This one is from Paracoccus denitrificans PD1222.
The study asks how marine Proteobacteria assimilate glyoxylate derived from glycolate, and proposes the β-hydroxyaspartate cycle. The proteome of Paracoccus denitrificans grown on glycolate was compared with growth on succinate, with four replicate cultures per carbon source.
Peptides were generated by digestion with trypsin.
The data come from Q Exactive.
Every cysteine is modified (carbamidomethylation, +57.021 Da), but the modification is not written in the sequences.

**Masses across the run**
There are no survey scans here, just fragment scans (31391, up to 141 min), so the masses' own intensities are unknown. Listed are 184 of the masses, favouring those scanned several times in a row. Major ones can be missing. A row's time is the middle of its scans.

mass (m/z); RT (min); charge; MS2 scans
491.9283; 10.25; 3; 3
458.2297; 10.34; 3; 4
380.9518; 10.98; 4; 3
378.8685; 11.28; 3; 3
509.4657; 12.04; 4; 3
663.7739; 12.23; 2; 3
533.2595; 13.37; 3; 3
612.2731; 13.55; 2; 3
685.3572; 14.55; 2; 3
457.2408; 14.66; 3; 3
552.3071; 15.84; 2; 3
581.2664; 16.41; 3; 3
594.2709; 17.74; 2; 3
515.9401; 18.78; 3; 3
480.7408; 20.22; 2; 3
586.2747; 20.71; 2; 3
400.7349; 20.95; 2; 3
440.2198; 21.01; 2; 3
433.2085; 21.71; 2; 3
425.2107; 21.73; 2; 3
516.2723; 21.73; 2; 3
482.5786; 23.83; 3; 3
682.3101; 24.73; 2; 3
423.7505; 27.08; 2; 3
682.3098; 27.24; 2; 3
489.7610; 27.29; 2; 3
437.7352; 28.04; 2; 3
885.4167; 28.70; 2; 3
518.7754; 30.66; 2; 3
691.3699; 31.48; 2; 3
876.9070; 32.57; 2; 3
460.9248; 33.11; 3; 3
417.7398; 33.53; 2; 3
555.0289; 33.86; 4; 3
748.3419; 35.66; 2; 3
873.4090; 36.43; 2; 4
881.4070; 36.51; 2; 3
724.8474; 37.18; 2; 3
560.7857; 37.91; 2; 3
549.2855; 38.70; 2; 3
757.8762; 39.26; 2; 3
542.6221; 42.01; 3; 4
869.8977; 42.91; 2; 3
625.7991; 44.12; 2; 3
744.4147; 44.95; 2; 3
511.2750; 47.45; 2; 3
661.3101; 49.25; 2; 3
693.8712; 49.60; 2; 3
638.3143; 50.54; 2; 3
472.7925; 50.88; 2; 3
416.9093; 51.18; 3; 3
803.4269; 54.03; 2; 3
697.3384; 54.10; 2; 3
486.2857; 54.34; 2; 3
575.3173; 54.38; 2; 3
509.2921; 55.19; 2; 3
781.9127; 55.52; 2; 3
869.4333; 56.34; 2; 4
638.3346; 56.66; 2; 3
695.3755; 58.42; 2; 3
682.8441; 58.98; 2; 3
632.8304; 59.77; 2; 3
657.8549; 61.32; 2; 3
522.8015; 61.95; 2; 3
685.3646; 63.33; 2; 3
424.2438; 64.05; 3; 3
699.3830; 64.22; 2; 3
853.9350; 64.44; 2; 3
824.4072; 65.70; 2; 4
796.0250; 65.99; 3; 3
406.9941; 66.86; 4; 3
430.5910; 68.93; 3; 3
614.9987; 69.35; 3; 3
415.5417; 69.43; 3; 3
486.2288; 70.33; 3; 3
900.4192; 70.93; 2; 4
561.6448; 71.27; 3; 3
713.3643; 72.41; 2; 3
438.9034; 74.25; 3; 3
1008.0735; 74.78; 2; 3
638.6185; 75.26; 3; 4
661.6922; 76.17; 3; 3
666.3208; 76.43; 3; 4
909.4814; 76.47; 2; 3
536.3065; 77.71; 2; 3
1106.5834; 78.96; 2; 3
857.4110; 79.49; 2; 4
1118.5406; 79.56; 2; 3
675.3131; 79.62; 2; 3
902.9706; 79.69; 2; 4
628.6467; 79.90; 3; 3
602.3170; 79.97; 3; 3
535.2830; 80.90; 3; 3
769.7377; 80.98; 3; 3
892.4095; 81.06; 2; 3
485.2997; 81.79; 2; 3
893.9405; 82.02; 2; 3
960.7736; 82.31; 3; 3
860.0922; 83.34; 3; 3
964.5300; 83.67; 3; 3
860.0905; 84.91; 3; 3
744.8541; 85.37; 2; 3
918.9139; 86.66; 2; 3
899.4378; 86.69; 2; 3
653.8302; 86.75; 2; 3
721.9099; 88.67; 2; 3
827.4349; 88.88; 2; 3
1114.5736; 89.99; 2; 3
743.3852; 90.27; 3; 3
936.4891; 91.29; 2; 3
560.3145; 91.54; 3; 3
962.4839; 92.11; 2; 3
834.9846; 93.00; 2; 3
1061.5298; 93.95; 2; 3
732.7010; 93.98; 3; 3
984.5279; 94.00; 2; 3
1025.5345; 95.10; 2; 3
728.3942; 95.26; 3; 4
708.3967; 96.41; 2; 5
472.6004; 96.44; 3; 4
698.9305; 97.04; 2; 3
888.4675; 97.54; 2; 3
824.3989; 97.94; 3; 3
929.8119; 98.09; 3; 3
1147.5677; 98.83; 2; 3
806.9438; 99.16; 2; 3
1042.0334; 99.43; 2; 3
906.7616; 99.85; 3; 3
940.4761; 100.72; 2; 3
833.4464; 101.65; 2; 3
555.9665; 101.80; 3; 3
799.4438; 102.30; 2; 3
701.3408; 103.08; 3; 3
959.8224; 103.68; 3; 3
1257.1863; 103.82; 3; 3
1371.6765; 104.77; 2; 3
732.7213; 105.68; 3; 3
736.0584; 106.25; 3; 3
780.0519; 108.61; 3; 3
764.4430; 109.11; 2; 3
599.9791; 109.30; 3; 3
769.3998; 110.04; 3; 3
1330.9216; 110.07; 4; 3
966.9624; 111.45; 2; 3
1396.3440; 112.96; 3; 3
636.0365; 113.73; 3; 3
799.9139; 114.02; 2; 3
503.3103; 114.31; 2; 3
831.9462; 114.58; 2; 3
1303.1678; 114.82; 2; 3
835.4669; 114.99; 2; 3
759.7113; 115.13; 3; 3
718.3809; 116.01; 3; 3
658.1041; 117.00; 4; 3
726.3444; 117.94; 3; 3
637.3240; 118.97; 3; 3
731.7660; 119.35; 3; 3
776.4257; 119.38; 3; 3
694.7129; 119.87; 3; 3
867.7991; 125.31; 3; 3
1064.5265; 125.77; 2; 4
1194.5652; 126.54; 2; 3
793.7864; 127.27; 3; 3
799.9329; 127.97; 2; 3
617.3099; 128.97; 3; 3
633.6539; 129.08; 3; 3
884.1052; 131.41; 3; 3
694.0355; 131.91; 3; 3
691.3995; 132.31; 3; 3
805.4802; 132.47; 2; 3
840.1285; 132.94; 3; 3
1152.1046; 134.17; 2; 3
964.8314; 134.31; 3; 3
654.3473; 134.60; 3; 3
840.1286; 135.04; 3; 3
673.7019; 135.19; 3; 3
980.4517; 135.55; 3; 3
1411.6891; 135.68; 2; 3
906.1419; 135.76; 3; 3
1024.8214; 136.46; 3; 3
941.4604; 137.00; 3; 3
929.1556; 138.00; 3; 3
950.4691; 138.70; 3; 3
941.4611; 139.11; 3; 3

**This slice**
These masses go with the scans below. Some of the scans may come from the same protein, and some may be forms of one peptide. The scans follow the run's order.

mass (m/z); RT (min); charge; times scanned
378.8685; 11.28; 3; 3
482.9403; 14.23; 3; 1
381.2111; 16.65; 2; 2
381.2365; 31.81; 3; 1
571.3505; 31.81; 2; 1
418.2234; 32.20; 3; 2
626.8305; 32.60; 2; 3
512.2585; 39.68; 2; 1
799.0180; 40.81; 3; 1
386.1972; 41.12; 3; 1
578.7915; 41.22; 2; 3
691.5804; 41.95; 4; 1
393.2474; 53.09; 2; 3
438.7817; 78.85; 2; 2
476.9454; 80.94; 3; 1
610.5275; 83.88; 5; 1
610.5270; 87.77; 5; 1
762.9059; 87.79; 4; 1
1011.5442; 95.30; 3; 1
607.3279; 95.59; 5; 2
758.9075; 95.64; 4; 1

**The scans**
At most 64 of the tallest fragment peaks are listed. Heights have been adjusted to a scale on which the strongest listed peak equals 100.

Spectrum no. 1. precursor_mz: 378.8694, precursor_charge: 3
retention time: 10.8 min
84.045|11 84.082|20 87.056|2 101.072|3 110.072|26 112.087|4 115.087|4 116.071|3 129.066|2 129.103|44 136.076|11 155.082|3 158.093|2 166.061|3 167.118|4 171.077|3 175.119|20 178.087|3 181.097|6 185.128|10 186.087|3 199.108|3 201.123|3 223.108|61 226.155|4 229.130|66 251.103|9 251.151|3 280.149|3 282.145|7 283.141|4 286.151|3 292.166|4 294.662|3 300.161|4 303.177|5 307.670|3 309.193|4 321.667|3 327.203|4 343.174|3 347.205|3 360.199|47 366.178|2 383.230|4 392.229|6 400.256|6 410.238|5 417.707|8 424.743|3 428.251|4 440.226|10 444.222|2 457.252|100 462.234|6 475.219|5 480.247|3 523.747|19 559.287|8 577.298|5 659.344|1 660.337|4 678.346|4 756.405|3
Explained peaks:
- y1 +R, 175.12
- y2 +Q, 303.18
- y3 +G, 360.20
- y4 +P, 457.25
- y4++, 229.13
- y6 +TT, 659.34
- y7 +P, 756.41
- b2 +SY, 251.10
- b5 +KPT, 577.30
- b6 +T, 678.35
- y1-NH3, 158.09
- y2-NH3, 286.15
- y3-NH3, 343.17
- y4-NH3, 440.23
- y6-NH3++, 321.67
- b3-H2O++, 181.10
- b5-H2O, 559.29
- b5-H2O++, 280.15
- b6-H2O, 660.34
- a2, 223.11
- int(PG), 155.08
- int(GQ), 186.09
- int(PT), 199.11
- int(KP), 226.16
- int(PGQ), 283.14
- int(YK), 292.17
- int(KPT-H2O), 309.19
- int(KPT), 327.20
- int(KPTT), 428.25
- Imm-Q-NH3, 84.05
- Imm-K-NH3, 84.08
- Imm-Q, 101.07
- Imm-R-NH3, 112.09
- Imm-Y, 136.08
Proposed sequence: SYKPTTPGQR (prob. 99%)
From: Large ribosomal subunit protein uL2 (rplB, A1B030)

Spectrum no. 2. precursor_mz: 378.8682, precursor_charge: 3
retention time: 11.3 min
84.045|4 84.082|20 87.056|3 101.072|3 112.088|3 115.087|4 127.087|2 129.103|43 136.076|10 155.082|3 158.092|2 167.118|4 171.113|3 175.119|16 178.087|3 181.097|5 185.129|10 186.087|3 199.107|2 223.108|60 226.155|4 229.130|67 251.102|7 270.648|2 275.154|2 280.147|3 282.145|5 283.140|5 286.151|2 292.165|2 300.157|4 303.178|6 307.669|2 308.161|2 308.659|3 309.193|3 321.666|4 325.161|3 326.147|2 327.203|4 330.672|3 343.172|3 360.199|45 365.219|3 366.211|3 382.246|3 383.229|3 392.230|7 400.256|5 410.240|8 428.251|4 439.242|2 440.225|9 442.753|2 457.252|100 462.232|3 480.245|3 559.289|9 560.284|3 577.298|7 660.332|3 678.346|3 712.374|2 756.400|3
Same precursor as scan 1. The peaks in common include that scan's b5, b6, y1, y2, y3, y4, y4++ and y7.
Explained peaks:
- y1 +R, 175.12
- y2 +Q, 303.18
- y3 +G, 360.20
- y4 +P, 457.25
- y4++, 229.13
- y7 +PTT, 756.40
- y8++ +K, 442.75
- b2 +SY, 251.10
- b5 +KPT, 577.30
- b6 +T, 678.35
- y1-NH3, 158.09
- y2-NH3, 286.15
- y3-NH3, 343.17
- y4-H2O, 439.24
- y4-NH3, 440.23
- y5-H2O++, 270.65
- y6-NH3++, 321.67
- b3-H2O++, 181.10
- b5-H2O, 559.29
- b5-H2O++, 280.15
- b6-H2O, 660.33
- b6-H2O++, 330.67
- a2, 223.11
- int(PG-CO), 127.09
- int(PG), 155.08
- int(PT-CO), 171.11
- int(GQ), 186.09
- int(PT), 199.11
- int(KP), 226.16
- int(PTT-H2O), 282.15
- int(PGQ), 283.14
- int(YK), 292.17
- int(PTT), 300.16
- int(KPT-H2O), 309.19
- int(KPT), 327.20
- int(KPTT), 428.25
- Imm-Q-NH3, 84.05
- Imm-K-NH3, 84.08
- Imm-Q, 101.07
- Imm-R-NH3, 112.09
- Imm-Y, 136.08
Proposed sequence: SYKPTTPGQR (prob. 99%)
From: Large ribosomal subunit protein uL2 (rplB, A1B030)

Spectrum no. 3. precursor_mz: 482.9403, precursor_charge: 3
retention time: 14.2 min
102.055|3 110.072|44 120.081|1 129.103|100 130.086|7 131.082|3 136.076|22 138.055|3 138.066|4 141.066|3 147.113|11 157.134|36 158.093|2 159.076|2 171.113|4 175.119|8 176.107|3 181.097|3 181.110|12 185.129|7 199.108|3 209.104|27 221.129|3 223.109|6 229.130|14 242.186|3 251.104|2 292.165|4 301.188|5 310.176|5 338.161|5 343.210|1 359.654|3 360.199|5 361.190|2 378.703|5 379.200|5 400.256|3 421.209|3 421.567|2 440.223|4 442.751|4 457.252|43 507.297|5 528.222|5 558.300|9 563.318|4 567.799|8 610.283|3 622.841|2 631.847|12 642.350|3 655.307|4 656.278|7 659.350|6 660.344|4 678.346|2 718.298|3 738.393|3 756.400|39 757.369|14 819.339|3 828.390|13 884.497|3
Compared with scan 1, this peptide measures about 312.21 Da heavier. The peaks in common include scan 1's y1, y3, y4, y4++, y6 and y7. Moved by the same mass: that scan's b2 to 563.32 (b5 here).
Explained peaks:
- y1 +R, 175.12
- y3 +GQ, 360.20
- y4 +P, 457.25
- y4++, 229.13
- y5 +T, 558.30
- y6 +T, 659.35
- y7 +P, 756.40
- y7++, 378.70
- y8 +K, 884.50
- y8++, 442.75
- y10++ +SY, 567.80
- y11++ +K, 631.85
- y11+++, 421.57
- b2 +AL, 185.13
- b4 +KS, 400.26
- b5 +Y, 563.32
- y1-NH3, 158.09
- y4-NH3, 440.22
- y7-H2O, 738.39
- y11-H2O++, 622.84
- a2, 157.13
- int(PT-CO), 171.11
- int(PT-H2O), 181.10
- int(PT), 199.11
- int(SY-CO), 223.11
- int(LK), 242.19
- int(SY), 251.10
- int(YK), 292.17
- int(KSY-H2O), 361.19
- int(KSY), 379.20
- Imm-Y, 136.08
Proposed sequence: ALKSYKPTTPGQR (prob. 99%)
From: Large ribosomal subunit protein uL2 (rplB, A1B030)
Further peaks fit a co-eluting peptide: HAFGDQYK/2 at m/z 483.23, with y1 147.11, b2 209.10, y2 310.18, b5 528.22, y5 610.28, b6 656.28, b7 819.34, y7 828.39

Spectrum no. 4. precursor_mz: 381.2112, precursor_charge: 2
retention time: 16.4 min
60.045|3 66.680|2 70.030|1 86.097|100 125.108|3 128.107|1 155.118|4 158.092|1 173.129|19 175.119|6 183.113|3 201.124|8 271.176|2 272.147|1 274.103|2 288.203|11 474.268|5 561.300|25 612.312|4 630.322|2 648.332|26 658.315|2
Explained peaks:
- y1 +R, 175.12
- y2 +L, 288.20
- y4 +GE, 474.27
- y5 +S, 561.30
- y6 +S, 648.33
- b2 +LS, 201.12
- y1-NH3, 158.09
- y2-NH3, 271.18
- y5-H2O++, 272.15
- y6-H2O, 630.32
- b2-H2O, 183.11
- a2, 173.13
- int(SGE), 274.10
- Imm-S, 60.05
- Imm-L/I, 86.10
Proposed sequence: LSSGELR (prob. 99%)
From: Large ribosomal subunit protein uL2 (rplB, A1B030)

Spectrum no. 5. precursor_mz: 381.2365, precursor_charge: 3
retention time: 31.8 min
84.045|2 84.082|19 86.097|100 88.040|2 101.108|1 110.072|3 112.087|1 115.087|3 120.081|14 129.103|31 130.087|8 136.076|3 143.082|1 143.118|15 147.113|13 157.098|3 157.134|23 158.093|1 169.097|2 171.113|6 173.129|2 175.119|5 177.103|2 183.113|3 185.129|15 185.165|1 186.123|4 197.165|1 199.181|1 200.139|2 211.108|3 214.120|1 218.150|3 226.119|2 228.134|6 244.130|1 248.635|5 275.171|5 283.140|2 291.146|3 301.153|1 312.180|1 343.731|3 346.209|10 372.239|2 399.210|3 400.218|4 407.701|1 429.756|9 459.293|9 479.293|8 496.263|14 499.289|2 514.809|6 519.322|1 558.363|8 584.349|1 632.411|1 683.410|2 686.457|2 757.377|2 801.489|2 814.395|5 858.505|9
Explained peaks:
- y1 +K, 147.11
- y2 +A, 218.15
- y3 +G, 275.17
- y4 +A, 346.21
- y5 +I, 459.29
- y6 +V, 558.36
- y7 +K, 686.46
- y7++, 343.73
- y8 +D, 801.49
- y9 +G, 858.51
- y9++, 429.76
- y10++ +V, 479.29
- y11++ +A, 514.81
- b2 +LA, 185.13
- b7, 683.41
- y1-H2O, 129.10
- y1-NH3, 130.09
- y2-H2O, 200.14
- a2, 157.13
- int(AV-CO), 143.12
- int(VG), 157.10
- int(AV), 171.11
- int(DK), 244.13
- int(GDK), 301.15
- int(VGDK), 400.22
- Imm-K-NH3, 84.08
- Imm-L/I, 86.10
- Imm-D, 88.04
- Imm-K, 101.11
Proposed sequence: LAVGDKVIAGAK (prob. 99%)
From: Large ribosomal subunit protein uL2 (rplB, A1B030)
Further peaks fit a co-eluting peptide: LNVGGGFPSHR/3 at m/z 380.87, with y1 175.12, b2 228.13, y2 312.18, y3 399.21, y4 496.26, y7 757.38, y8 814.40

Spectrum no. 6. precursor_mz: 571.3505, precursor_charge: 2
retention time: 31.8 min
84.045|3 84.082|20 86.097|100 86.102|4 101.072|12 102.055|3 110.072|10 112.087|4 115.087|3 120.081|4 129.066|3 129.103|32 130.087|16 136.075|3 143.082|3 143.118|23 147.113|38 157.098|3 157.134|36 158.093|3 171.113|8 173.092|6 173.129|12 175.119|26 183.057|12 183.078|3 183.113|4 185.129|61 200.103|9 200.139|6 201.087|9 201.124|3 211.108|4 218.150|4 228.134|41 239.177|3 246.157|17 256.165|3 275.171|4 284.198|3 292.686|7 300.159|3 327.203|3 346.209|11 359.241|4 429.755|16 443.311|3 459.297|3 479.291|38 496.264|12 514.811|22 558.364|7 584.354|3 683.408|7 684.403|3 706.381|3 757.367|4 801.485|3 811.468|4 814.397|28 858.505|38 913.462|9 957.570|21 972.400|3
Same neutral mass as scan 5, at another charge and at about the same time. Recurring here: that scan's y4, y5, y6, y8, y9, y9++, y10++ and y11++.
Explained peaks:
- y1 +K, 147.11
- y2 +A, 218.15
- y3 +G, 275.17
- y4 +A, 346.21
- y5 +I, 459.30
- y6 +V, 558.36
- y8 +DK, 801.49
- y9 +G, 858.51
- y9++, 429.76
- y10 +V, 957.57
- y10++, 479.29
- y11++ +A, 514.81
- b2 +LA, 185.13
- b3 +V, 284.20
- b7, 683.41
- y1-H2O, 129.10
- y1-NH3, 130.09
- y2-H2O, 200.14
- y2-NH3, 201.12
- a2, 157.13
- int(AG-CO), 101.07
- int(AG), 129.07
- int(AV-CO), 143.12
- int(VG), 157.10
- int(AV), 171.11
- int(AGA), 200.10
- Imm-K-NH3, 84.08
- Imm-L/I, 86.10
Proposed sequence: LAVGDKVIAGAK (prob. 99%)
From: Large ribosomal subunit protein uL2 (rplB, A1B030)
Further peaks fit a co-eluting peptide: LNVGGGFPSHR/2 at m/z 570.80, with y1 175.12, b2 228.13, b3 327.20, y4 496.26, y8 814.40, y9 913.46

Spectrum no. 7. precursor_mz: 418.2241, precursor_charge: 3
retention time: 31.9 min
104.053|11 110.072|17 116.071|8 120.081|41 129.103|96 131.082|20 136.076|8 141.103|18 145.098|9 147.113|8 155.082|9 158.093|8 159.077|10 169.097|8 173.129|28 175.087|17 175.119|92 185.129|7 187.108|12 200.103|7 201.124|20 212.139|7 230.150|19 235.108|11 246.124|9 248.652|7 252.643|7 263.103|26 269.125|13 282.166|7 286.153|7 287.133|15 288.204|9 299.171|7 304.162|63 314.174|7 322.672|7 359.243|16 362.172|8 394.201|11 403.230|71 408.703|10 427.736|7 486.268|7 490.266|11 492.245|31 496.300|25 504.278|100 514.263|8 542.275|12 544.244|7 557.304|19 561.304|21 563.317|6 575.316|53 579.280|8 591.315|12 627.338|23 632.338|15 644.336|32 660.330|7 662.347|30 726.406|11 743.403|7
Explained peaks:
- y1 +R, 175.12
- y2 +E, 304.16
- y3 +V, 403.23
- y4 +T, 504.28
- y4++, 252.64
- y5 +A, 575.32
- y6 +S, 662.35
- b2 +TK, 230.15
- b4 +FD, 492.25
- b5 +V, 591.32
- y1-NH3, 158.09
- y2-H2O, 286.15
- y2-NH3, 287.13
- y4-H2O, 486.27
- y5-H2O, 557.30
- y6-H2O, 644.34
- y6-H2O++, 322.67
- y7-H2O, 743.40
- b2-H2O, 212.14
- b6-H2O, 660.33
- a5, 563.32
- int(SA-CO), 131.08
- int(SA), 159.08
- int(TV-CO), 173.13
- int(VS), 187.11
- int(TV), 201.12
- int(FD-CO), 235.11
- int(FD), 263.10
- int(FDV), 362.17
- int(KFDV), 490.27
- Imm-F, 120.08
Proposed sequence: TKFDVSATVER (prob. 98%)
From: Large ribosomal subunit protein uL2 (rplB, A1B030)
Further peaks fit a co-eluting peptide: APGGDGAVMHALR/3 at m/z 417.88, with b2 169.10, y2 288.20, y3 359.24, y4 496.30, y5 627.34, y6 726.41

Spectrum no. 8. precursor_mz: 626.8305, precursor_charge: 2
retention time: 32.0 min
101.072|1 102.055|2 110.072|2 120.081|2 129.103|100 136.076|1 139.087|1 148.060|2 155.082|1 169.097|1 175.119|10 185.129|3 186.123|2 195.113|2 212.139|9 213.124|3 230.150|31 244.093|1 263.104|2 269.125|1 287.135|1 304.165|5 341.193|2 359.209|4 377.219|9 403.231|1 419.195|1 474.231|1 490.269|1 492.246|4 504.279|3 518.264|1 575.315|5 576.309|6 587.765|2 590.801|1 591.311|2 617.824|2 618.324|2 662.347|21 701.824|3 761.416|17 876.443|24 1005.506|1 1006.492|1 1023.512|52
Same neutral mass as scan 7, in a different charge state and at about the same time. The peaks in common include scan 7's b4, b5, y1, y2, y3, y4, y5 and y6.
Explained peaks:
- y1 +R, 175.12
- y2 +E, 304.17
- y3 +V, 403.23
- y4 +T, 504.28
- y5 +A, 575.32
- y6 +S, 662.35
- y7 +V, 761.42
- y8 +D, 876.44
- y9 +F, 1023.51
- y10++ +K, 576.31
- b2 +TK, 230.15
- b3 +F, 377.22
- b4 +D, 492.25
- b5 +V, 591.31
- y2-NH3, 287.14
- y9-H2O, 1005.51
- y9-NH3, 1006.49
- b2-H2O, 212.14
- b2-NH3, 213.12
- b3-H2O, 359.21
- b4-H2O, 474.23
- precursor-H2O++, 617.82
- int(FD), 263.10
- int(KFDV), 490.27
- Imm-E, 102.06
- Imm-F, 120.08
- precursor-H2O++ isotope, 618.32
Proposed sequence: TKFDVSATVER (prob. 99%)
From: Large ribosomal subunit protein uL2 (rplB, A1B030)

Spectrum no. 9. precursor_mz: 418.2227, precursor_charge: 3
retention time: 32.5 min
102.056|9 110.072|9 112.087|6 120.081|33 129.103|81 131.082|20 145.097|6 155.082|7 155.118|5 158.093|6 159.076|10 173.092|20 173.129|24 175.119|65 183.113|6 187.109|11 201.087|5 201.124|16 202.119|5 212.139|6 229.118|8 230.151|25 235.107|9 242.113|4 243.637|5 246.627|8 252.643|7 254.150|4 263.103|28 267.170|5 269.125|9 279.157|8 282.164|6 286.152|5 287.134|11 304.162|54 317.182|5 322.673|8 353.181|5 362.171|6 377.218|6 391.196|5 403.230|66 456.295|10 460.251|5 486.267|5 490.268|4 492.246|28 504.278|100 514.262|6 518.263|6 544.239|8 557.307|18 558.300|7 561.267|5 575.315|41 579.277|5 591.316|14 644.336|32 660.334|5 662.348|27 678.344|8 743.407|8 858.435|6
The same neutral mass as scan 8, in a different charge state. The peaks in common include scan 8's b4, b5, y1, y2, y3, y4, y5 and y6.
Explained peaks:
- y1 +R, 175.12
- y2 +E, 304.16
- y3 +V, 403.23
- y3++, 202.12
- y4 +T, 504.28
- y4++, 252.64
- y5 +A, 575.32
- y6 +S, 662.35
- b2 +TK, 230.15
- b3 +F, 377.22
- b4 +D, 492.25
- b4++, 246.63
- b5 +V, 591.32
- b6 +S, 678.34
- y1-NH3, 158.09
- y2-H2O, 286.15
- y2-NH3, 287.13
- y4-H2O, 486.27
- y4-H2O++, 243.64
- y5-H2O, 557.31
- y5-H2O++, 279.16
- y6-H2O, 644.34
- y6-H2O++, 322.67
- y7-H2O, 743.41
- y8-H2O, 858.44
- b2-H2O, 212.14
- b6-H2O, 660.33
- int(SA-CO), 131.08
- int(AT-CO), 145.10
- int(AT-H2O), 155.08
- int(SA), 159.08
- int(AT), 173.09
- int(TV-CO), 173.13
- int(TV-H2O), 183.11
- int(VS), 187.11
- int(TV), 201.12
- int(VE), 229.12
- int(FD-CO), 235.11
- int(FD), 263.10
- int(FDV), 362.17
- int(KFD), 391.20
- int(KFDV), 490.27
- Imm-E, 102.06
- Imm-R-NH3, 112.09
- Imm-F, 120.08
Proposed sequence: TKFDVSATVER (prob. 98%)
From: Large ribosomal subunit protein uL2 (rplB, A1B030)

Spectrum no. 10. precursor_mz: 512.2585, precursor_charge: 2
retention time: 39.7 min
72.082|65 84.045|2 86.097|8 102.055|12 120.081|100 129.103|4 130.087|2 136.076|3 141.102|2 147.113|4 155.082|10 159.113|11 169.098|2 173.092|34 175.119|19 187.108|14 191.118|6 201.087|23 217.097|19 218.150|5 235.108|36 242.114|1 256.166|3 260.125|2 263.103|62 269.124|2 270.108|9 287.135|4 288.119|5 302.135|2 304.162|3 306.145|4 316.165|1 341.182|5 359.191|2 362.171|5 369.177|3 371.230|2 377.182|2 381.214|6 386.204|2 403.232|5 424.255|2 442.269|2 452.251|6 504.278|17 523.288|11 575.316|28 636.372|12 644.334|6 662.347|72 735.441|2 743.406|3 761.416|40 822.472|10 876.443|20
Against scan 9, this peptide measures about 229.14 Da lighter. The peaks in common include scan 9's y1, y2, y3, y4, y5 and y6. Shifted by that mass: scan 9's b4 to 263.10 (b2 here), b5 to 362.17 (b3 here).
Explained peaks:
- y1 +R, 175.12
- y2 +E, 304.16
- y3 +V, 403.23
- y4 +T, 504.28
- y5 +A, 575.32
- y6 +S, 662.35
- y7 +V, 761.42
- y7++, 381.21
- y8 +D, 876.44
- b2 +FD, 263.10
- b3 +V, 362.17
- y2-NH3, 287.14
- y3-NH3, 386.20
- y6-H2O, 644.33
- y7-H2O, 743.41
- a2, 235.11
- int(AT-H2O), 155.08
- int(VS-CO), 159.11
- int(VS-H2O), 169.10
- int(AT), 173.09
- int(VS), 187.11
- int(SAT-H2O), 242.11
- int(SAT), 260.13
- int(DVS), 302.14
- int(VSAT), 359.19
- Imm-V, 72.08
- Imm-E-H2O, 84.05
- Imm-E, 102.06
- Imm-F, 120.08
Proposed sequence: FDVSATVER (prob. 99%)
From: Large ribosomal subunit protein uL2 (rplB, A1B030)

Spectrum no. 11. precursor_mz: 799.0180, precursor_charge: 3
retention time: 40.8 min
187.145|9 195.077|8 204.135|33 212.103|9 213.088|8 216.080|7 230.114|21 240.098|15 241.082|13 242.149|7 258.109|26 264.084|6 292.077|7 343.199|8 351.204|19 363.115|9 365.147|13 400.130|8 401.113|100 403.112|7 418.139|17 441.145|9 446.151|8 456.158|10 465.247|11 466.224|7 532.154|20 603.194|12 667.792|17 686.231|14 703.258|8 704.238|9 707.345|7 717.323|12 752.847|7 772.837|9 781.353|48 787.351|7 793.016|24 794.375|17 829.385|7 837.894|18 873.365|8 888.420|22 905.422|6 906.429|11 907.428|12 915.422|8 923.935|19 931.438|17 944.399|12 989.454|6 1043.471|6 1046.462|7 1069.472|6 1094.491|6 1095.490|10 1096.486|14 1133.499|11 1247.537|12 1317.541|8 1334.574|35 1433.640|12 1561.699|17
Explained peaks:
- y2 +GK, 204.14
- y3 +F, 351.20
- y4 +N, 465.25
- y6 +NQ, 707.35
- y7 +S, 794.38
- y8 +H, 931.44
- y8++, 466.22
- y9 +D, 1046.46
- y10 +S, 1133.50
- y11 +N, 1247.54
- y12 +S, 1334.57
- y12++, 667.79
- y13 +V, 1433.64
- y13++, 717.32
- y14++ +A, 752.85
- y15 +G, 1561.70
- y15++, 781.35
- y16++ +I, 837.89
- y17++ +T, 888.42
- y18++ +A, 923.94
- y19++ +M, 989.45
- y20++ +C, 1069.47
- b2 +QE, 258.11
- b3 +C, 418.14
- y12-NH3, 1317.54
- y15-NH3++, 772.84
- y16-NH3++, 829.39
- y18-NH3++, 915.42
- b2-H2O, 240.10
- b2-NH3, 241.08
- b3-H2O, 400.13
- b3-NH3, 401.11
- b4-NH3, 532.15
- b5-NH3, 603.19
- b6-H2O, 703.26
- b6-NH3, 704.24
- b8-H2O, 873.37
- b9-H2O, 944.40
- b10-H2O, 1043.47
- a2, 230.11
- precursor-H2O+++, 793.02
- int(IGA), 242.15
- int(CM-CO), 264.08
- int(CM), 292.08
- int(ATIG), 343.20
- int(CMA), 363.12
Proposed sequence: QECMATIGAVSNSDHSNQNFGK (prob. 99%)
From: Large ribosomal subunit protein uL2 (rplB, A1B030)

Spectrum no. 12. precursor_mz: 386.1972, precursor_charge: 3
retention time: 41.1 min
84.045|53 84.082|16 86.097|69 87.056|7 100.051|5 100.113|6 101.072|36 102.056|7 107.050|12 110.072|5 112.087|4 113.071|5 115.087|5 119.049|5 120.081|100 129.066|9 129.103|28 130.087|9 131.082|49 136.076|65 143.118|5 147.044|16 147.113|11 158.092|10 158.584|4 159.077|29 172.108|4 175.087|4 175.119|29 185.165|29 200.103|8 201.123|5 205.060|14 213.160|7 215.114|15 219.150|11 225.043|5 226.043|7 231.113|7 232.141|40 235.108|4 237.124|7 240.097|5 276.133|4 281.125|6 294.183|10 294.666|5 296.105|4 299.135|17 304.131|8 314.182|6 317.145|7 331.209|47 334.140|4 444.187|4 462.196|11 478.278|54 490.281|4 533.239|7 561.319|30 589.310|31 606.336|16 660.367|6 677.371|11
Explained peaks:
- y1 +R, 175.12
- y2 +G, 232.14
- y3 +V, 331.21
- y4 +F, 478.28
- y5 +Q, 606.34
- y6 +A, 677.37
- b2 +SA, 159.08
- b4 +GT, 317.15
- y1-NH3, 158.09
- y2-NH3, 215.11
- y3-NH3, 314.18
- y5-NH3, 589.31
- b4-H2O, 299.14
- b5-H2O, 462.20
- b6-H2O, 533.24
- a2, 131.08
- int(AG), 129.07
- int(AQ-CO), 172.11
- int(AQ), 200.10
- int(YA), 235.11
- int(QF), 276.13
- Imm-Q-NH3, 84.05
- Imm-Q, 101.07
- Imm-R-NH3, 112.09
- Imm-F, 120.08
- Imm-Y, 136.08
Proposed sequence: SAGTYAQFVGR (prob. 99%)
From: Large ribosomal subunit protein uL2 (rplB, A1B030)

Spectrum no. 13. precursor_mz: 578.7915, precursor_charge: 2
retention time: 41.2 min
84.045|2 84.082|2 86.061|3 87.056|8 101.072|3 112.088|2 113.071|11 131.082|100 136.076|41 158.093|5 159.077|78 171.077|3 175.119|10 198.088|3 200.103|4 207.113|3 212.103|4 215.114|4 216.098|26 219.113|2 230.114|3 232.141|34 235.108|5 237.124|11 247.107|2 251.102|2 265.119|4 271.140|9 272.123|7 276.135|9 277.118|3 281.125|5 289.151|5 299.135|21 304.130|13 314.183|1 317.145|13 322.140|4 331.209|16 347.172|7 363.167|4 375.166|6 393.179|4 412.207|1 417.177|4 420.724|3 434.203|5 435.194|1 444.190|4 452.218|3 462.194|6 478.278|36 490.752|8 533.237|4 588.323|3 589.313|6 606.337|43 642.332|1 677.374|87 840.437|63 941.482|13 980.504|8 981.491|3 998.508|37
The same neutral mass as scan 12, in a different charge state and at about the same time. The peaks in common include that scan's b2, b4, y1, y2, y3, y4, y5 and y6.
Explained peaks:
- y1 +R, 175.12
- y2 +G, 232.14
- y3 +V, 331.21
- y4 +F, 478.28
- y5 +Q, 606.34
- y6 +A, 677.37
- y7 +Y, 840.44
- y7++, 420.72
- y8 +T, 941.48
- y9 +G, 998.51
- b2 +SA, 159.08
- b3 +G, 216.10
- b4 +T, 317.15
- y1-NH3, 158.09
- y2-NH3, 215.11
- y3-NH3, 314.18
- y5-NH3, 589.31
- y7-NH3++, 412.21
- y9-H2O, 980.50
- y9-H2O++, 490.75
- b3-H2O, 198.09
- b4-H2O, 299.14
- b5-H2O, 462.19
- b6-H2O, 533.24
- a2, 131.08
- a4, 289.15
- int(AQ), 200.10
- int(YA-CO), 207.11
- int(AGT-H2O), 212.10
- int(AGT), 230.11
- int(YA), 235.11
- int(TY-CO), 237.12
- int(TY-H2O), 247.11
- int(TY), 265.12
- int(QF), 276.14
- int(GTY-H2O), 304.13
- int(GTY), 322.14
- int(AQF), 347.17
- int(YAQ), 363.17
- int(AGTY), 393.18
- Imm-Q-NH3, 84.05
- Imm-Q, 101.07
- Imm-R-NH3, 112.09
- Imm-Y, 136.08
Proposed sequence: SAGTYAQFVGR (prob. 99%)
From: Large ribosomal subunit protein uL2 (rplB, A1B030)

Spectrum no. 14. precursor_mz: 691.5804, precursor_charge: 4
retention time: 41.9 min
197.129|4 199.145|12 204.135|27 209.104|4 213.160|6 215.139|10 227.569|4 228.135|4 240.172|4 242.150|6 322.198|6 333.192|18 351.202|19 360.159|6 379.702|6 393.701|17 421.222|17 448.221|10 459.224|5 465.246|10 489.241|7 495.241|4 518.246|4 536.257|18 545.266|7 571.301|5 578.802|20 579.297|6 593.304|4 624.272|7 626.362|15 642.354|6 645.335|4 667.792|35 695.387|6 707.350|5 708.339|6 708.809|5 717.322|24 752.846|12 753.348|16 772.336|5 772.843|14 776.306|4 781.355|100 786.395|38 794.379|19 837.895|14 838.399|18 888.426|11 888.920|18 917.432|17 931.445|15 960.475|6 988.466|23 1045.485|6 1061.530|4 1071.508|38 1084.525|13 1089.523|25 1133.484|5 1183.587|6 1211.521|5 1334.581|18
Relative to scan 11, this peptide measures about 368.26 Da heavier. Recurring here: scan 11's y10, y12, y12++, y13++, y14++, y15++, y16++ and y17++. Shifted by that mass: scan 11's b2 to 626.36 (b5 here), b3 to 786.40 (b6 here).
Explained peaks:
- y2 +GK, 204.14
- y3 +F, 351.20
- y4 +N, 465.25
- y5 +Q, 593.30
- y6 +N, 707.35
- y7 +S, 794.38
- y8 +H, 931.45
- y10 +SD, 1133.48
- y11++ +N, 624.27
- y12 +S, 1334.58
- y12++, 667.79
- y13++ +V, 717.32
- y14++ +A, 752.85
- y15++ +G, 781.36
- y16++ +I, 837.90
- y17++ +T, 888.43
- b2 +LV, 213.16
- b5 +RQE, 626.36
- b6 +C, 786.40
- b6++, 393.70
- b7 +M, 917.43
- b7++, 459.22
- b8 +A, 988.47
- b9 +T, 1089.52
- b9++, 545.27
- y3-H2O, 333.19
- y4-NH3, 448.22
- y13-NH3++, 708.81
- y15-H2O++, 772.34
- y15-NH3++, 772.84
- b9-H2O, 1071.51
- b9-H2O++, 536.26
- a8, 960.48
- a9, 1061.53
- int(TI-H2O), 197.13
- int(TI), 215.14
- int(GAV), 228.14
- int(IGA), 242.15
- y14++ isotope, 753.35
- y16++ isotope, 838.40
- y17++ isotope, 888.92
Proposed sequence: LVRQECMATIGAVSNSDHSNQNFGK (prob. 99%)
From: Large ribosomal subunit protein uL2 (rplB, A1B030)

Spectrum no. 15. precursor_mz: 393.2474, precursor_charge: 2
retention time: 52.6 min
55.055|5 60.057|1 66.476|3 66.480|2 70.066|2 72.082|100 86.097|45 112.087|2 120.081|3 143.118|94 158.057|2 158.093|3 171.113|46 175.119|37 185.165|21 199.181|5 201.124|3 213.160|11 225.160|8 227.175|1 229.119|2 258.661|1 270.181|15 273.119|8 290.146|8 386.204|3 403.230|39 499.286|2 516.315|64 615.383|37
Explained peaks:
- y1 +R, 175.12
- y2 +D, 290.15
- y3 +I, 403.23
- y4 +L, 516.32
- y4++, 258.66
- y5 +V, 615.38
- b2 +GL, 171.11
- b3 +V, 270.18
- y1-NH3, 158.09
- y2-NH3, 273.12
- y3-NH3, 386.20
- y4-NH3, 499.29
- a2, 143.12
- int(LV-CO), 185.17
- int(LI-CO), 199.18
- int(ID-CO), 201.12
- int(LV), 213.16
- int(LI), 227.18
- int(ID), 229.12
- Imm-V, 72.08
- Imm-L/I, 86.10
- Imm-R-NH3, 112.09
Proposed sequence: GLVLIDR (prob. 99%)
From: Large ribosomal subunit protein uL2 (rplB, A1B030)

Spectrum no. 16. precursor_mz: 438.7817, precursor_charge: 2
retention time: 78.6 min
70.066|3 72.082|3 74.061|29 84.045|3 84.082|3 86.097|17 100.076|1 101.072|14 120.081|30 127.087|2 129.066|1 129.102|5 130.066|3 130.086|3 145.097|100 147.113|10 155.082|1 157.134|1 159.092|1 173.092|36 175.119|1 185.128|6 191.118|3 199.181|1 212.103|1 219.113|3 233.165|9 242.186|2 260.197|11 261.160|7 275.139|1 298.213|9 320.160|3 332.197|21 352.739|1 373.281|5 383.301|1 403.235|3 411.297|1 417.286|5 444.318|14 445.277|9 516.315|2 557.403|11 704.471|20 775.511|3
Explained peaks:
- y1 +K, 147.11
- y2 +I, 260.20
- y3 +L, 373.28
- y4 +A, 444.32
- y5 +I, 557.40
- y6 +F, 704.47
- y6++, 352.74
- y7 +A, 775.51
- b2 +TA, 173.09
- b3 +F, 320.16
- y1-H2O, 129.10
- y1-NH3, 130.09
- y2-H2O, 242.19
- b2-H2O, 155.08
- a1, 74.06
- a2, 145.10
- int(IA-CO), 157.13
- int(IA), 185.13
- int(AF-CO), 191.12
- int(AF), 219.11
- int(FI-CO), 233.17
- int(FI), 261.16
- int(IAL), 298.21
- int(AFI), 332.20
- int(AFIA), 403.24
- int(IALI), 411.30
- Imm-K-NH3, 84.08
- Imm-L/I, 86.10
- Imm-F, 120.08
Proposed sequence: TAFIALIK (prob. 99%)
From: Large ribosomal subunit protein uL2 (rplB, A1B030)

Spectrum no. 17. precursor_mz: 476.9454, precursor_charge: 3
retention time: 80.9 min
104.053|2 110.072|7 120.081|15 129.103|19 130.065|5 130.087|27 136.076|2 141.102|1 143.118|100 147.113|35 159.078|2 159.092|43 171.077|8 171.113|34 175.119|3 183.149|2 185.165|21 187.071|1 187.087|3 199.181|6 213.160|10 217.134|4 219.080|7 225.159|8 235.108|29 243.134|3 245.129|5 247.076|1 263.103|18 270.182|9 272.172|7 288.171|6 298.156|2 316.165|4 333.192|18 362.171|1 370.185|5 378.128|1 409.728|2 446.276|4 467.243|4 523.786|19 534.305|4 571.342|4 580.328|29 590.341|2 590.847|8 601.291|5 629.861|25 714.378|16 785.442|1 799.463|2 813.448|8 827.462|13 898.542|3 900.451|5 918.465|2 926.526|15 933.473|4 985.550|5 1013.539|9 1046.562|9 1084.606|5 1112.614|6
Against scan 15, this peptide measures about 643.33 Da heavier. Shared peaks include that scan's b2 and b3. Moved by the same mass, divided by the ion's charge: that scan's y2 to 933.47 (y7 here), y3 to 1046.56 (y8 here), y4++ to 580.33 (y9++ here).
Explained peaks:
- y1 +K, 147.11
- y2 +W, 333.19
- y3 +L, 446.28
- y6++ +RSE, 409.73
- y7 +D, 933.47
- y7++, 467.24
- y8 +I, 1046.56
- y8++, 523.79
- y9++ +L, 580.33
- y10++ +V, 629.86
- b2 +GL, 171.11
- b3 +V, 270.18
- y1-H2O, 129.10
- y1-NH3, 130.09
- y2-NH3, 316.17
- a2, 143.12
- int(LV-CO), 185.17
- int(LV), 213.16
- int(EL), 243.13
- Imm-W, 159.09
Proposed sequence: GLVLIDRSELWK (prob. 99%)
From: Large ribosomal subunit protein uL2 (rplB, A1B030)

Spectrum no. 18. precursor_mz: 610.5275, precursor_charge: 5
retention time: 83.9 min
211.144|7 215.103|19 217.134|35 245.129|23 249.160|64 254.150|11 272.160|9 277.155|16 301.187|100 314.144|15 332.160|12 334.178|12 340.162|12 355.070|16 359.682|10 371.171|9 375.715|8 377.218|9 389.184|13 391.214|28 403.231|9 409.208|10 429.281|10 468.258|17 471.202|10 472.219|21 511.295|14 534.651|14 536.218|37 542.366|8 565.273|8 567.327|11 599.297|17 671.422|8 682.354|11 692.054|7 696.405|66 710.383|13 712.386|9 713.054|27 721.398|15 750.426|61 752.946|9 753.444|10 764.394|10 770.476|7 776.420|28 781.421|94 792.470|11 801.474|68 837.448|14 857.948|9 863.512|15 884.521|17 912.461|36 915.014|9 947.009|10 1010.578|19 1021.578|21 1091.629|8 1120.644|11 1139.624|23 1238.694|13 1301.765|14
Explained peaks:
- y3 +PGK, 301.19
- y4 +K, 429.28
- y5 +L, 542.37
- y7 +VE, 770.48
- y8 +N, 884.52
- y9 +H, 1021.58
- y9++, 511.30
- y10 +V, 1120.64
- y13++ +GTI, 696.41
- y14++ +I, 752.95
- y15++ +P, 801.47
- y15+++, 534.65
- y18++ +SGM[Oxidation], 947.01
- y20+++ +PF, 713.05
- b2 +VD, 215.10
- b7, 710.38
- b8 +A, 781.42
- b8++, 391.21
- b9 +M, 912.46
- y7-NH3, 753.44
- y15-H2O++, 792.47
- y18-CH4SO++, 915.01
- b8-NH3, 764.39
- int(PI), 211.14
- int(PF-CO), 217.13
- int(PF), 245.13
- int(IGT-H2O), 254.15
- int(IGT), 272.16
- int(PFS), 332.16
- int(PGNA), 340.16
- int(PFSG), 389.18
- int(PGNAM), 471.20
- int(PFSGM[Oxidation]), 536.22
Proposed sequence: VDVKPGNAMPFSGM[Oxidation]PIGTIVHNVELKPGK (prob. 99%)
From: Large ribosomal subunit protein uL2 (rplB, A1B030)
Further peaks fit a co-eluting peptide: IYGAGQVEFLPHIVER/3 at m/z 610.00, with b2 277.16, b3 334.18, y3 403.23, y6 750.43, y7 863.51, y8 1010.58, y9 1139.62, y10 1238.69

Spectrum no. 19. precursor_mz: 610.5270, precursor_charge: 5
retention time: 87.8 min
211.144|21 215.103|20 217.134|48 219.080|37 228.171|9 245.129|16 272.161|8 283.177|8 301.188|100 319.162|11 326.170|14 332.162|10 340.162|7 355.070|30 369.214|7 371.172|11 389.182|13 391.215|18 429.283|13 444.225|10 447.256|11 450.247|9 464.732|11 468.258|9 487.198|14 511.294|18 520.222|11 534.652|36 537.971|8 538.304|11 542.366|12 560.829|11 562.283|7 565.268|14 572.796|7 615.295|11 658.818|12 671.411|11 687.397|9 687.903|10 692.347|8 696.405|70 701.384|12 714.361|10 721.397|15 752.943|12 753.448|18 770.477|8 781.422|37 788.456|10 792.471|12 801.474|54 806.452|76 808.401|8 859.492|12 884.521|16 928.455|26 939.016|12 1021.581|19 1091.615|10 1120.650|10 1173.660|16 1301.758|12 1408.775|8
Same precursor as scan 18, but 4 min later. A modification may sit on another residue here, which would move the fragments between the two sites. Shared peaks include scan 18's y8, y9, y9++, y10, y13++, y14++, y15++ and y15+++.
Explained peaks:
- y3 +PGK, 301.19
- y4 +K, 429.28
- y5 +L, 542.37
- y6 +E, 671.41
- y7 +V, 770.48
- y8 +N, 884.52
- y9 +H, 1021.58
- y9++, 511.29
- y10 +V, 1120.65
- y10++, 560.83
- y13++ +GTI, 696.41
- y14++ +I, 752.94
- y15++ +P, 801.47
- y15+++, 534.65
- y18++ +SGM, 939.02
- b2 +VD, 215.10
- b8, 781.42
- b8++, 391.22
- b9 +M[Oxidation], 928.46
- b9++, 464.73
- b13++, 658.82
- y3-H2O, 283.18
- y7-NH3, 753.45
- y13-H2O++, 687.40
- y15-H2O++, 792.47
- int(PI), 211.14
- int(PF-CO), 217.13
- int(AM[Oxidation]), 219.08
- int(VK), 228.17
- int(PF), 245.13
- int(IGT), 272.16
- int(PFS), 332.16
- int(PGNA), 340.16
- int(PIGT), 369.21
- int(PFSG), 389.18
- int(VHNV), 450.25
- int(PGNAM[Oxidation]), 487.20
- int(PFSGM), 520.22
- y13-H2O++ isotope, 687.90
Proposed sequence: VDVKPGNAM[Oxidation]PFSGMPIGTIVHNVELKPGK (prob. 99%)
From: Large ribosomal subunit protein uL2 (rplB, A1B030)

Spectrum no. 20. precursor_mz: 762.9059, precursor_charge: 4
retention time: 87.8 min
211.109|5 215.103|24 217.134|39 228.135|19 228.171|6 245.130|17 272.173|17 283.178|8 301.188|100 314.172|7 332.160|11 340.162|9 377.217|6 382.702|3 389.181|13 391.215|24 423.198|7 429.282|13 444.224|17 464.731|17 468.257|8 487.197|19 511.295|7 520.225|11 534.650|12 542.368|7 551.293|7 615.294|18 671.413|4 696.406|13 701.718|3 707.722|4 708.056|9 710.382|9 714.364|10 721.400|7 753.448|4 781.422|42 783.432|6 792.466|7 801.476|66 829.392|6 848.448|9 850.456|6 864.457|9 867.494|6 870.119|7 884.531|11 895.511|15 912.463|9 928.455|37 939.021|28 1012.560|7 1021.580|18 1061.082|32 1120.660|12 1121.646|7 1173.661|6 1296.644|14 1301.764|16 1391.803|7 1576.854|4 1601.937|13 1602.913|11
Same neutral mass as scan 19, in a different charge state and at about the same time. Shared peaks include scan 19's y8, y9, y9++, y10, y13++, y15++, y15+++ and y18++.
Explained peaks:
- y3 +PGK, 301.19
- y4 +K, 429.28
- y5 +L, 542.37
- y6 +E, 671.41
- y8 +NV, 884.53
- y9 +H, 1021.58
- y9++, 511.30
- y10 +V, 1120.66
- y13 +GTI, 1391.80
- y13++, 696.41
- y15 +PI, 1601.94
- y15++, 801.48
- y15+++, 534.65
- y17++ +GM, 895.51
- y18++ +S, 939.02
- y19++ +F, 1012.56
- y20++ +P, 1061.08
- y20+++, 707.72
- b2 +VD, 215.10
- b3 +V, 314.17
- b7, 710.38
- b8 +A, 781.42
- b8++, 391.22
- b9 +M[Oxidation], 928.46
- b9++, 464.73
- y3-H2O, 283.18
- y7-NH3, 753.45
- y8-NH3, 867.49
- y15-H2O++, 792.47
- b8-NH3++, 382.70
- b9-CH4SO, 864.46
- int(PF-CO), 217.13
- int(VK), 228.17
- int(PF), 245.13
- int(PFS), 332.16
- int(PGNA), 340.16
- int(PFSG), 389.18
- int(PGNAM[Oxidation]), 487.20
- int(PFSGM), 520.23
- y20+++ isotope, 708.06
Proposed sequence: VDVKPGNAM[Oxidation]PFSGMPIGTIVHNVELKPGK (prob. 99%)
From: Large ribosomal subunit protein uL2 (rplB, A1B030)

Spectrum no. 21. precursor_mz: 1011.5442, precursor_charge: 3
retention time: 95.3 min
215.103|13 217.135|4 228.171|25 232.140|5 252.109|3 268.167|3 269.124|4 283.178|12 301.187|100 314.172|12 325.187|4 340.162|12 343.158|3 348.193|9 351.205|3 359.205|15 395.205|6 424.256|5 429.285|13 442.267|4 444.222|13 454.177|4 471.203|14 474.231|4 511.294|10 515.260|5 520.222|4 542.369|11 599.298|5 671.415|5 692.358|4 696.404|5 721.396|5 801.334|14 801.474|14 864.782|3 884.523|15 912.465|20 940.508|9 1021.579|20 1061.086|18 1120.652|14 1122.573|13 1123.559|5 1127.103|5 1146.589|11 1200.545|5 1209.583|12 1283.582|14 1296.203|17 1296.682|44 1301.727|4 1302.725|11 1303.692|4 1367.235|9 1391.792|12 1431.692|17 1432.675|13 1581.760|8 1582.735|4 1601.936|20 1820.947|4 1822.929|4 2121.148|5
Compared with scan 20, the neutral mass is about 15.98 Da lighter. The peaks in common include that scan's y9, y9++, y10, y13, y13++, y15, y15++ and y20++. Moved by the same mass: scan 20's b9 to 912.47.
Explained peaks:
- y3 +PGK, 301.19
- y4 +K, 429.29
- y5 +L, 542.37
- y6 +E, 671.42
- y8 +NV, 884.52
- y9 +H, 1021.58
- y9++, 511.29
- y10 +V, 1120.65
- y13 +GTI, 1391.79
- y13++, 696.40
- y15 +PI, 1601.94
- y15++, 801.47
- y20, 2121.15
- y20++, 1061.09
- b2 +VD, 215.10
- b3 +V, 314.17
- b4 +K, 442.27
- b9, 912.47
- b14, 1431.69
- y3-H2O, 283.18
- b4-H2O, 424.26
- b22-NH3++, 1123.56
- int(VK), 228.17
- int(HN), 252.11
- int(PIG), 268.17
- int(PGN), 269.12
- int(PGNA), 340.16
- int(PGNAM), 471.20
- int(PFSGM), 520.22
Proposed sequence: VDVKPGNAMPFSGMPIGTIVHNVELKPGK (prob. 90%)
From: Large ribosomal subunit protein uL2 (rplB, A1B030)

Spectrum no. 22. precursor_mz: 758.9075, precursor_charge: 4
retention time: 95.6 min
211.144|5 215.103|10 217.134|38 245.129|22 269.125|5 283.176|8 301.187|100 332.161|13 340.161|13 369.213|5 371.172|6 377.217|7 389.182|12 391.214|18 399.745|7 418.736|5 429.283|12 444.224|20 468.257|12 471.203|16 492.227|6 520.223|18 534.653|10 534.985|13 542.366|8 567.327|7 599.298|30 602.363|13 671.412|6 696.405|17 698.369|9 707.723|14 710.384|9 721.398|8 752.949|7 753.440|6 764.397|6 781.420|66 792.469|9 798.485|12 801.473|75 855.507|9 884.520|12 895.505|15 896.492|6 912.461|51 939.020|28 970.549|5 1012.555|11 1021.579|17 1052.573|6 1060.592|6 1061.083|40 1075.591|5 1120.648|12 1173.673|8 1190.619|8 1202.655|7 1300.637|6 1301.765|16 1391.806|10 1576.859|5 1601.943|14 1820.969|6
The same neutral mass as scan 21, in a different charge state and at about the same time. The peaks in common include that scan's y8, y9, y10, y13, y13++, y15, y15++ and y20++.
Explained peaks:
- y3 +PGK, 301.19
- y4 +K, 429.28
- y5 +L, 542.37
- y6 +E, 671.41
- y8 +NV, 884.52
- y9 +H, 1021.58
- y10 +V, 1120.65
- y13 +GTI, 1391.81
- y13++, 696.41
- y14++ +I, 752.95
- y15 +P, 1601.94
- y15++, 801.47
- y15+++, 534.65
- y17++ +GM, 895.51
- y18++ +S, 939.02
- y19++ +F, 1012.56
- y20++ +P, 1061.08
- y20+++, 707.72
- b2 +VD, 215.10
- b7, 710.38
- b8 +A, 781.42
- b8++, 391.21
- b9 +M, 912.46
- b13, 1300.64
- y3-H2O, 283.18
- y15-H2O++, 792.47
- y20-NH3++, 1052.57
- b8-NH3, 764.40
- int(PI), 211.14
- int(PF-CO), 217.13
- int(PF), 245.13
- int(PGN), 269.13
- int(PFS), 332.16
- int(PGNA), 340.16
- int(PIGT), 369.21
- int(PFSG), 389.18
- int(PGNAM), 471.20
- int(PFSGM), 520.22
- y15+++ isotope, 534.99
Proposed sequence: VDVKPGNAMPFSGMPIGTIVHNVELKPGK (prob. 99%)
From: Large ribosomal subunit protein uL2 (rplB, A1B030)
Further peaks fit a co-eluting peptide: VANPAHLLATVDYGGPVTAVVGR/3 at m/z 759.75, with y6 602.36, y8 798.49, y9 855.51, y11 1075.59, y12 1190.62, b12 1202.66

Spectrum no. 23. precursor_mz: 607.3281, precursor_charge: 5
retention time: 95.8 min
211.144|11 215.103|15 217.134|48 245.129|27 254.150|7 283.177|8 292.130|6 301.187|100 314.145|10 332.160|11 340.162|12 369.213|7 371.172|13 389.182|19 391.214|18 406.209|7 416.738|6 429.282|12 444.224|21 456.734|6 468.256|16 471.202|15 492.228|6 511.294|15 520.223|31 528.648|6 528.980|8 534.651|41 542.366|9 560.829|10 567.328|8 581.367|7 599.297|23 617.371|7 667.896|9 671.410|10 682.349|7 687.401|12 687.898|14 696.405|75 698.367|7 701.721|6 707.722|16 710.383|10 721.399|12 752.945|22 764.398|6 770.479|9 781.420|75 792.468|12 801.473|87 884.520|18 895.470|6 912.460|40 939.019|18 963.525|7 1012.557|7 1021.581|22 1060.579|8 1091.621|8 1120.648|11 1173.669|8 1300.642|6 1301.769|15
Same neutral mass as scan 22, at another charge and at about the same time. Recurring here: scan 22's y10, y13++, y14++, y15++, y15+++, y18++, y19++ and y20+++.
Explained peaks:
- y3 +PGK, 301.19
- y4 +K, 429.28
- y5 +L, 542.37
- y6 +E, 671.41
- y7 +V, 770.48
- y8 +N, 884.52
- y9 +H, 1021.58
- y9++, 511.29
- y10 +V, 1120.65
- y10++, 560.83
- y11++ +I, 617.37
- y12++ +T, 667.90
- y13++ +G, 696.41
- y14++ +I, 752.95
- y15++ +P, 801.47
- y15+++, 534.65
- y18++ +SGM, 939.02
- y19++ +F, 1012.56
- y20+++ +P, 707.72
- b2 +VD, 215.10
- b7, 710.38
- b8 +A, 781.42
- b8++, 391.21
- b9 +M, 912.46
- b9++, 456.73
- b13, 1300.64
- y3-H2O, 283.18
- y13-H2O++, 687.40
- y13-NH3++, 687.90
- y15-H2O++, 792.47
- b8-NH3, 764.40
- int(PI), 211.14
- int(PF-CO), 217.13
- int(PF), 245.13
- int(FSG), 292.13
- int(PFS), 332.16
- int(PGNA), 340.16
- int(PIGT), 369.21
- int(PFSG), 389.18
- int(PGNAM), 471.20
- int(PFSGM), 520.22
- int(PIGTIV), 581.37
Proposed sequence: VDVKPGNAMPFSGMPIGTIVHNVELKPGK (prob. 99%)
From: Large ribosomal subunit protein uL2 (rplB, A1B030)

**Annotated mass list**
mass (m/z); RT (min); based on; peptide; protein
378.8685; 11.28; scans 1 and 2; SYKPTTPGQR; rplB
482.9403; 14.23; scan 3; ALKSYKPTTPGQR; rplB
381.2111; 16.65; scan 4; LSSGELR; rplB
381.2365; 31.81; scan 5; LAVGDKVIAGAK; rplB
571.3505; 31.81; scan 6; LAVGDKVIAGAK; rplB
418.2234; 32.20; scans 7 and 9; TKFDVSATVER; rplB
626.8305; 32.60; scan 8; TKFDVSATVER; rplB
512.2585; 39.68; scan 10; FDVSATVER; rplB
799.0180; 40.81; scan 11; QECMATIGAVSNSDHSNQNFGK; rplB
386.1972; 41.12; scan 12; SAGTYAQFVGR; rplB
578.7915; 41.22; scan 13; SAGTYAQFVGR; rplB
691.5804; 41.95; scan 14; LVRQECMATIGAVSNSDHSNQNFGK; rplB
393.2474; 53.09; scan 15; GLVLIDR; rplB
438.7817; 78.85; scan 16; TAFIALIK; rplB
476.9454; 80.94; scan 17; GLVLIDRSELWK; rplB
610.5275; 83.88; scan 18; VDVKPGNAMPFSGM[Oxidation]PIGTIVHNVELKPGK; rplB
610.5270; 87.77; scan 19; VDVKPGNAM[Oxidation]PFSGMPIGTIVHNVELKPGK; rplB
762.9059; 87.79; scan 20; VDVKPGNAM[Oxidation]PFSGMPIGTIVHNVELKPGK; rplB
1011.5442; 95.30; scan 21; VDVKPGNAMPFSGMPIGTIVHNVELKPGK; rplB
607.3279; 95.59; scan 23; VDVKPGNAMPFSGMPIGTIVHNVELKPGK; rplB
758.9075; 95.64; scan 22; VDVKPGNAMPFSGMPIGTIVHNVELKPGK; rplB

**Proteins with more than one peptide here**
- Scans 1, 2, 3, 4, 5, 6, 7, 8, 9, 10, 11, 12, 13, 14, 15, 16, 17, 18, 19, 20, 21, 22 and 23: 13 peptides of Large ribosomal subunit protein uL2 (rplB, A1B030). These scans cover residues 2-26, 70-80, 88-95, 110-150, 157-167 and 176-207 of its 279 residues.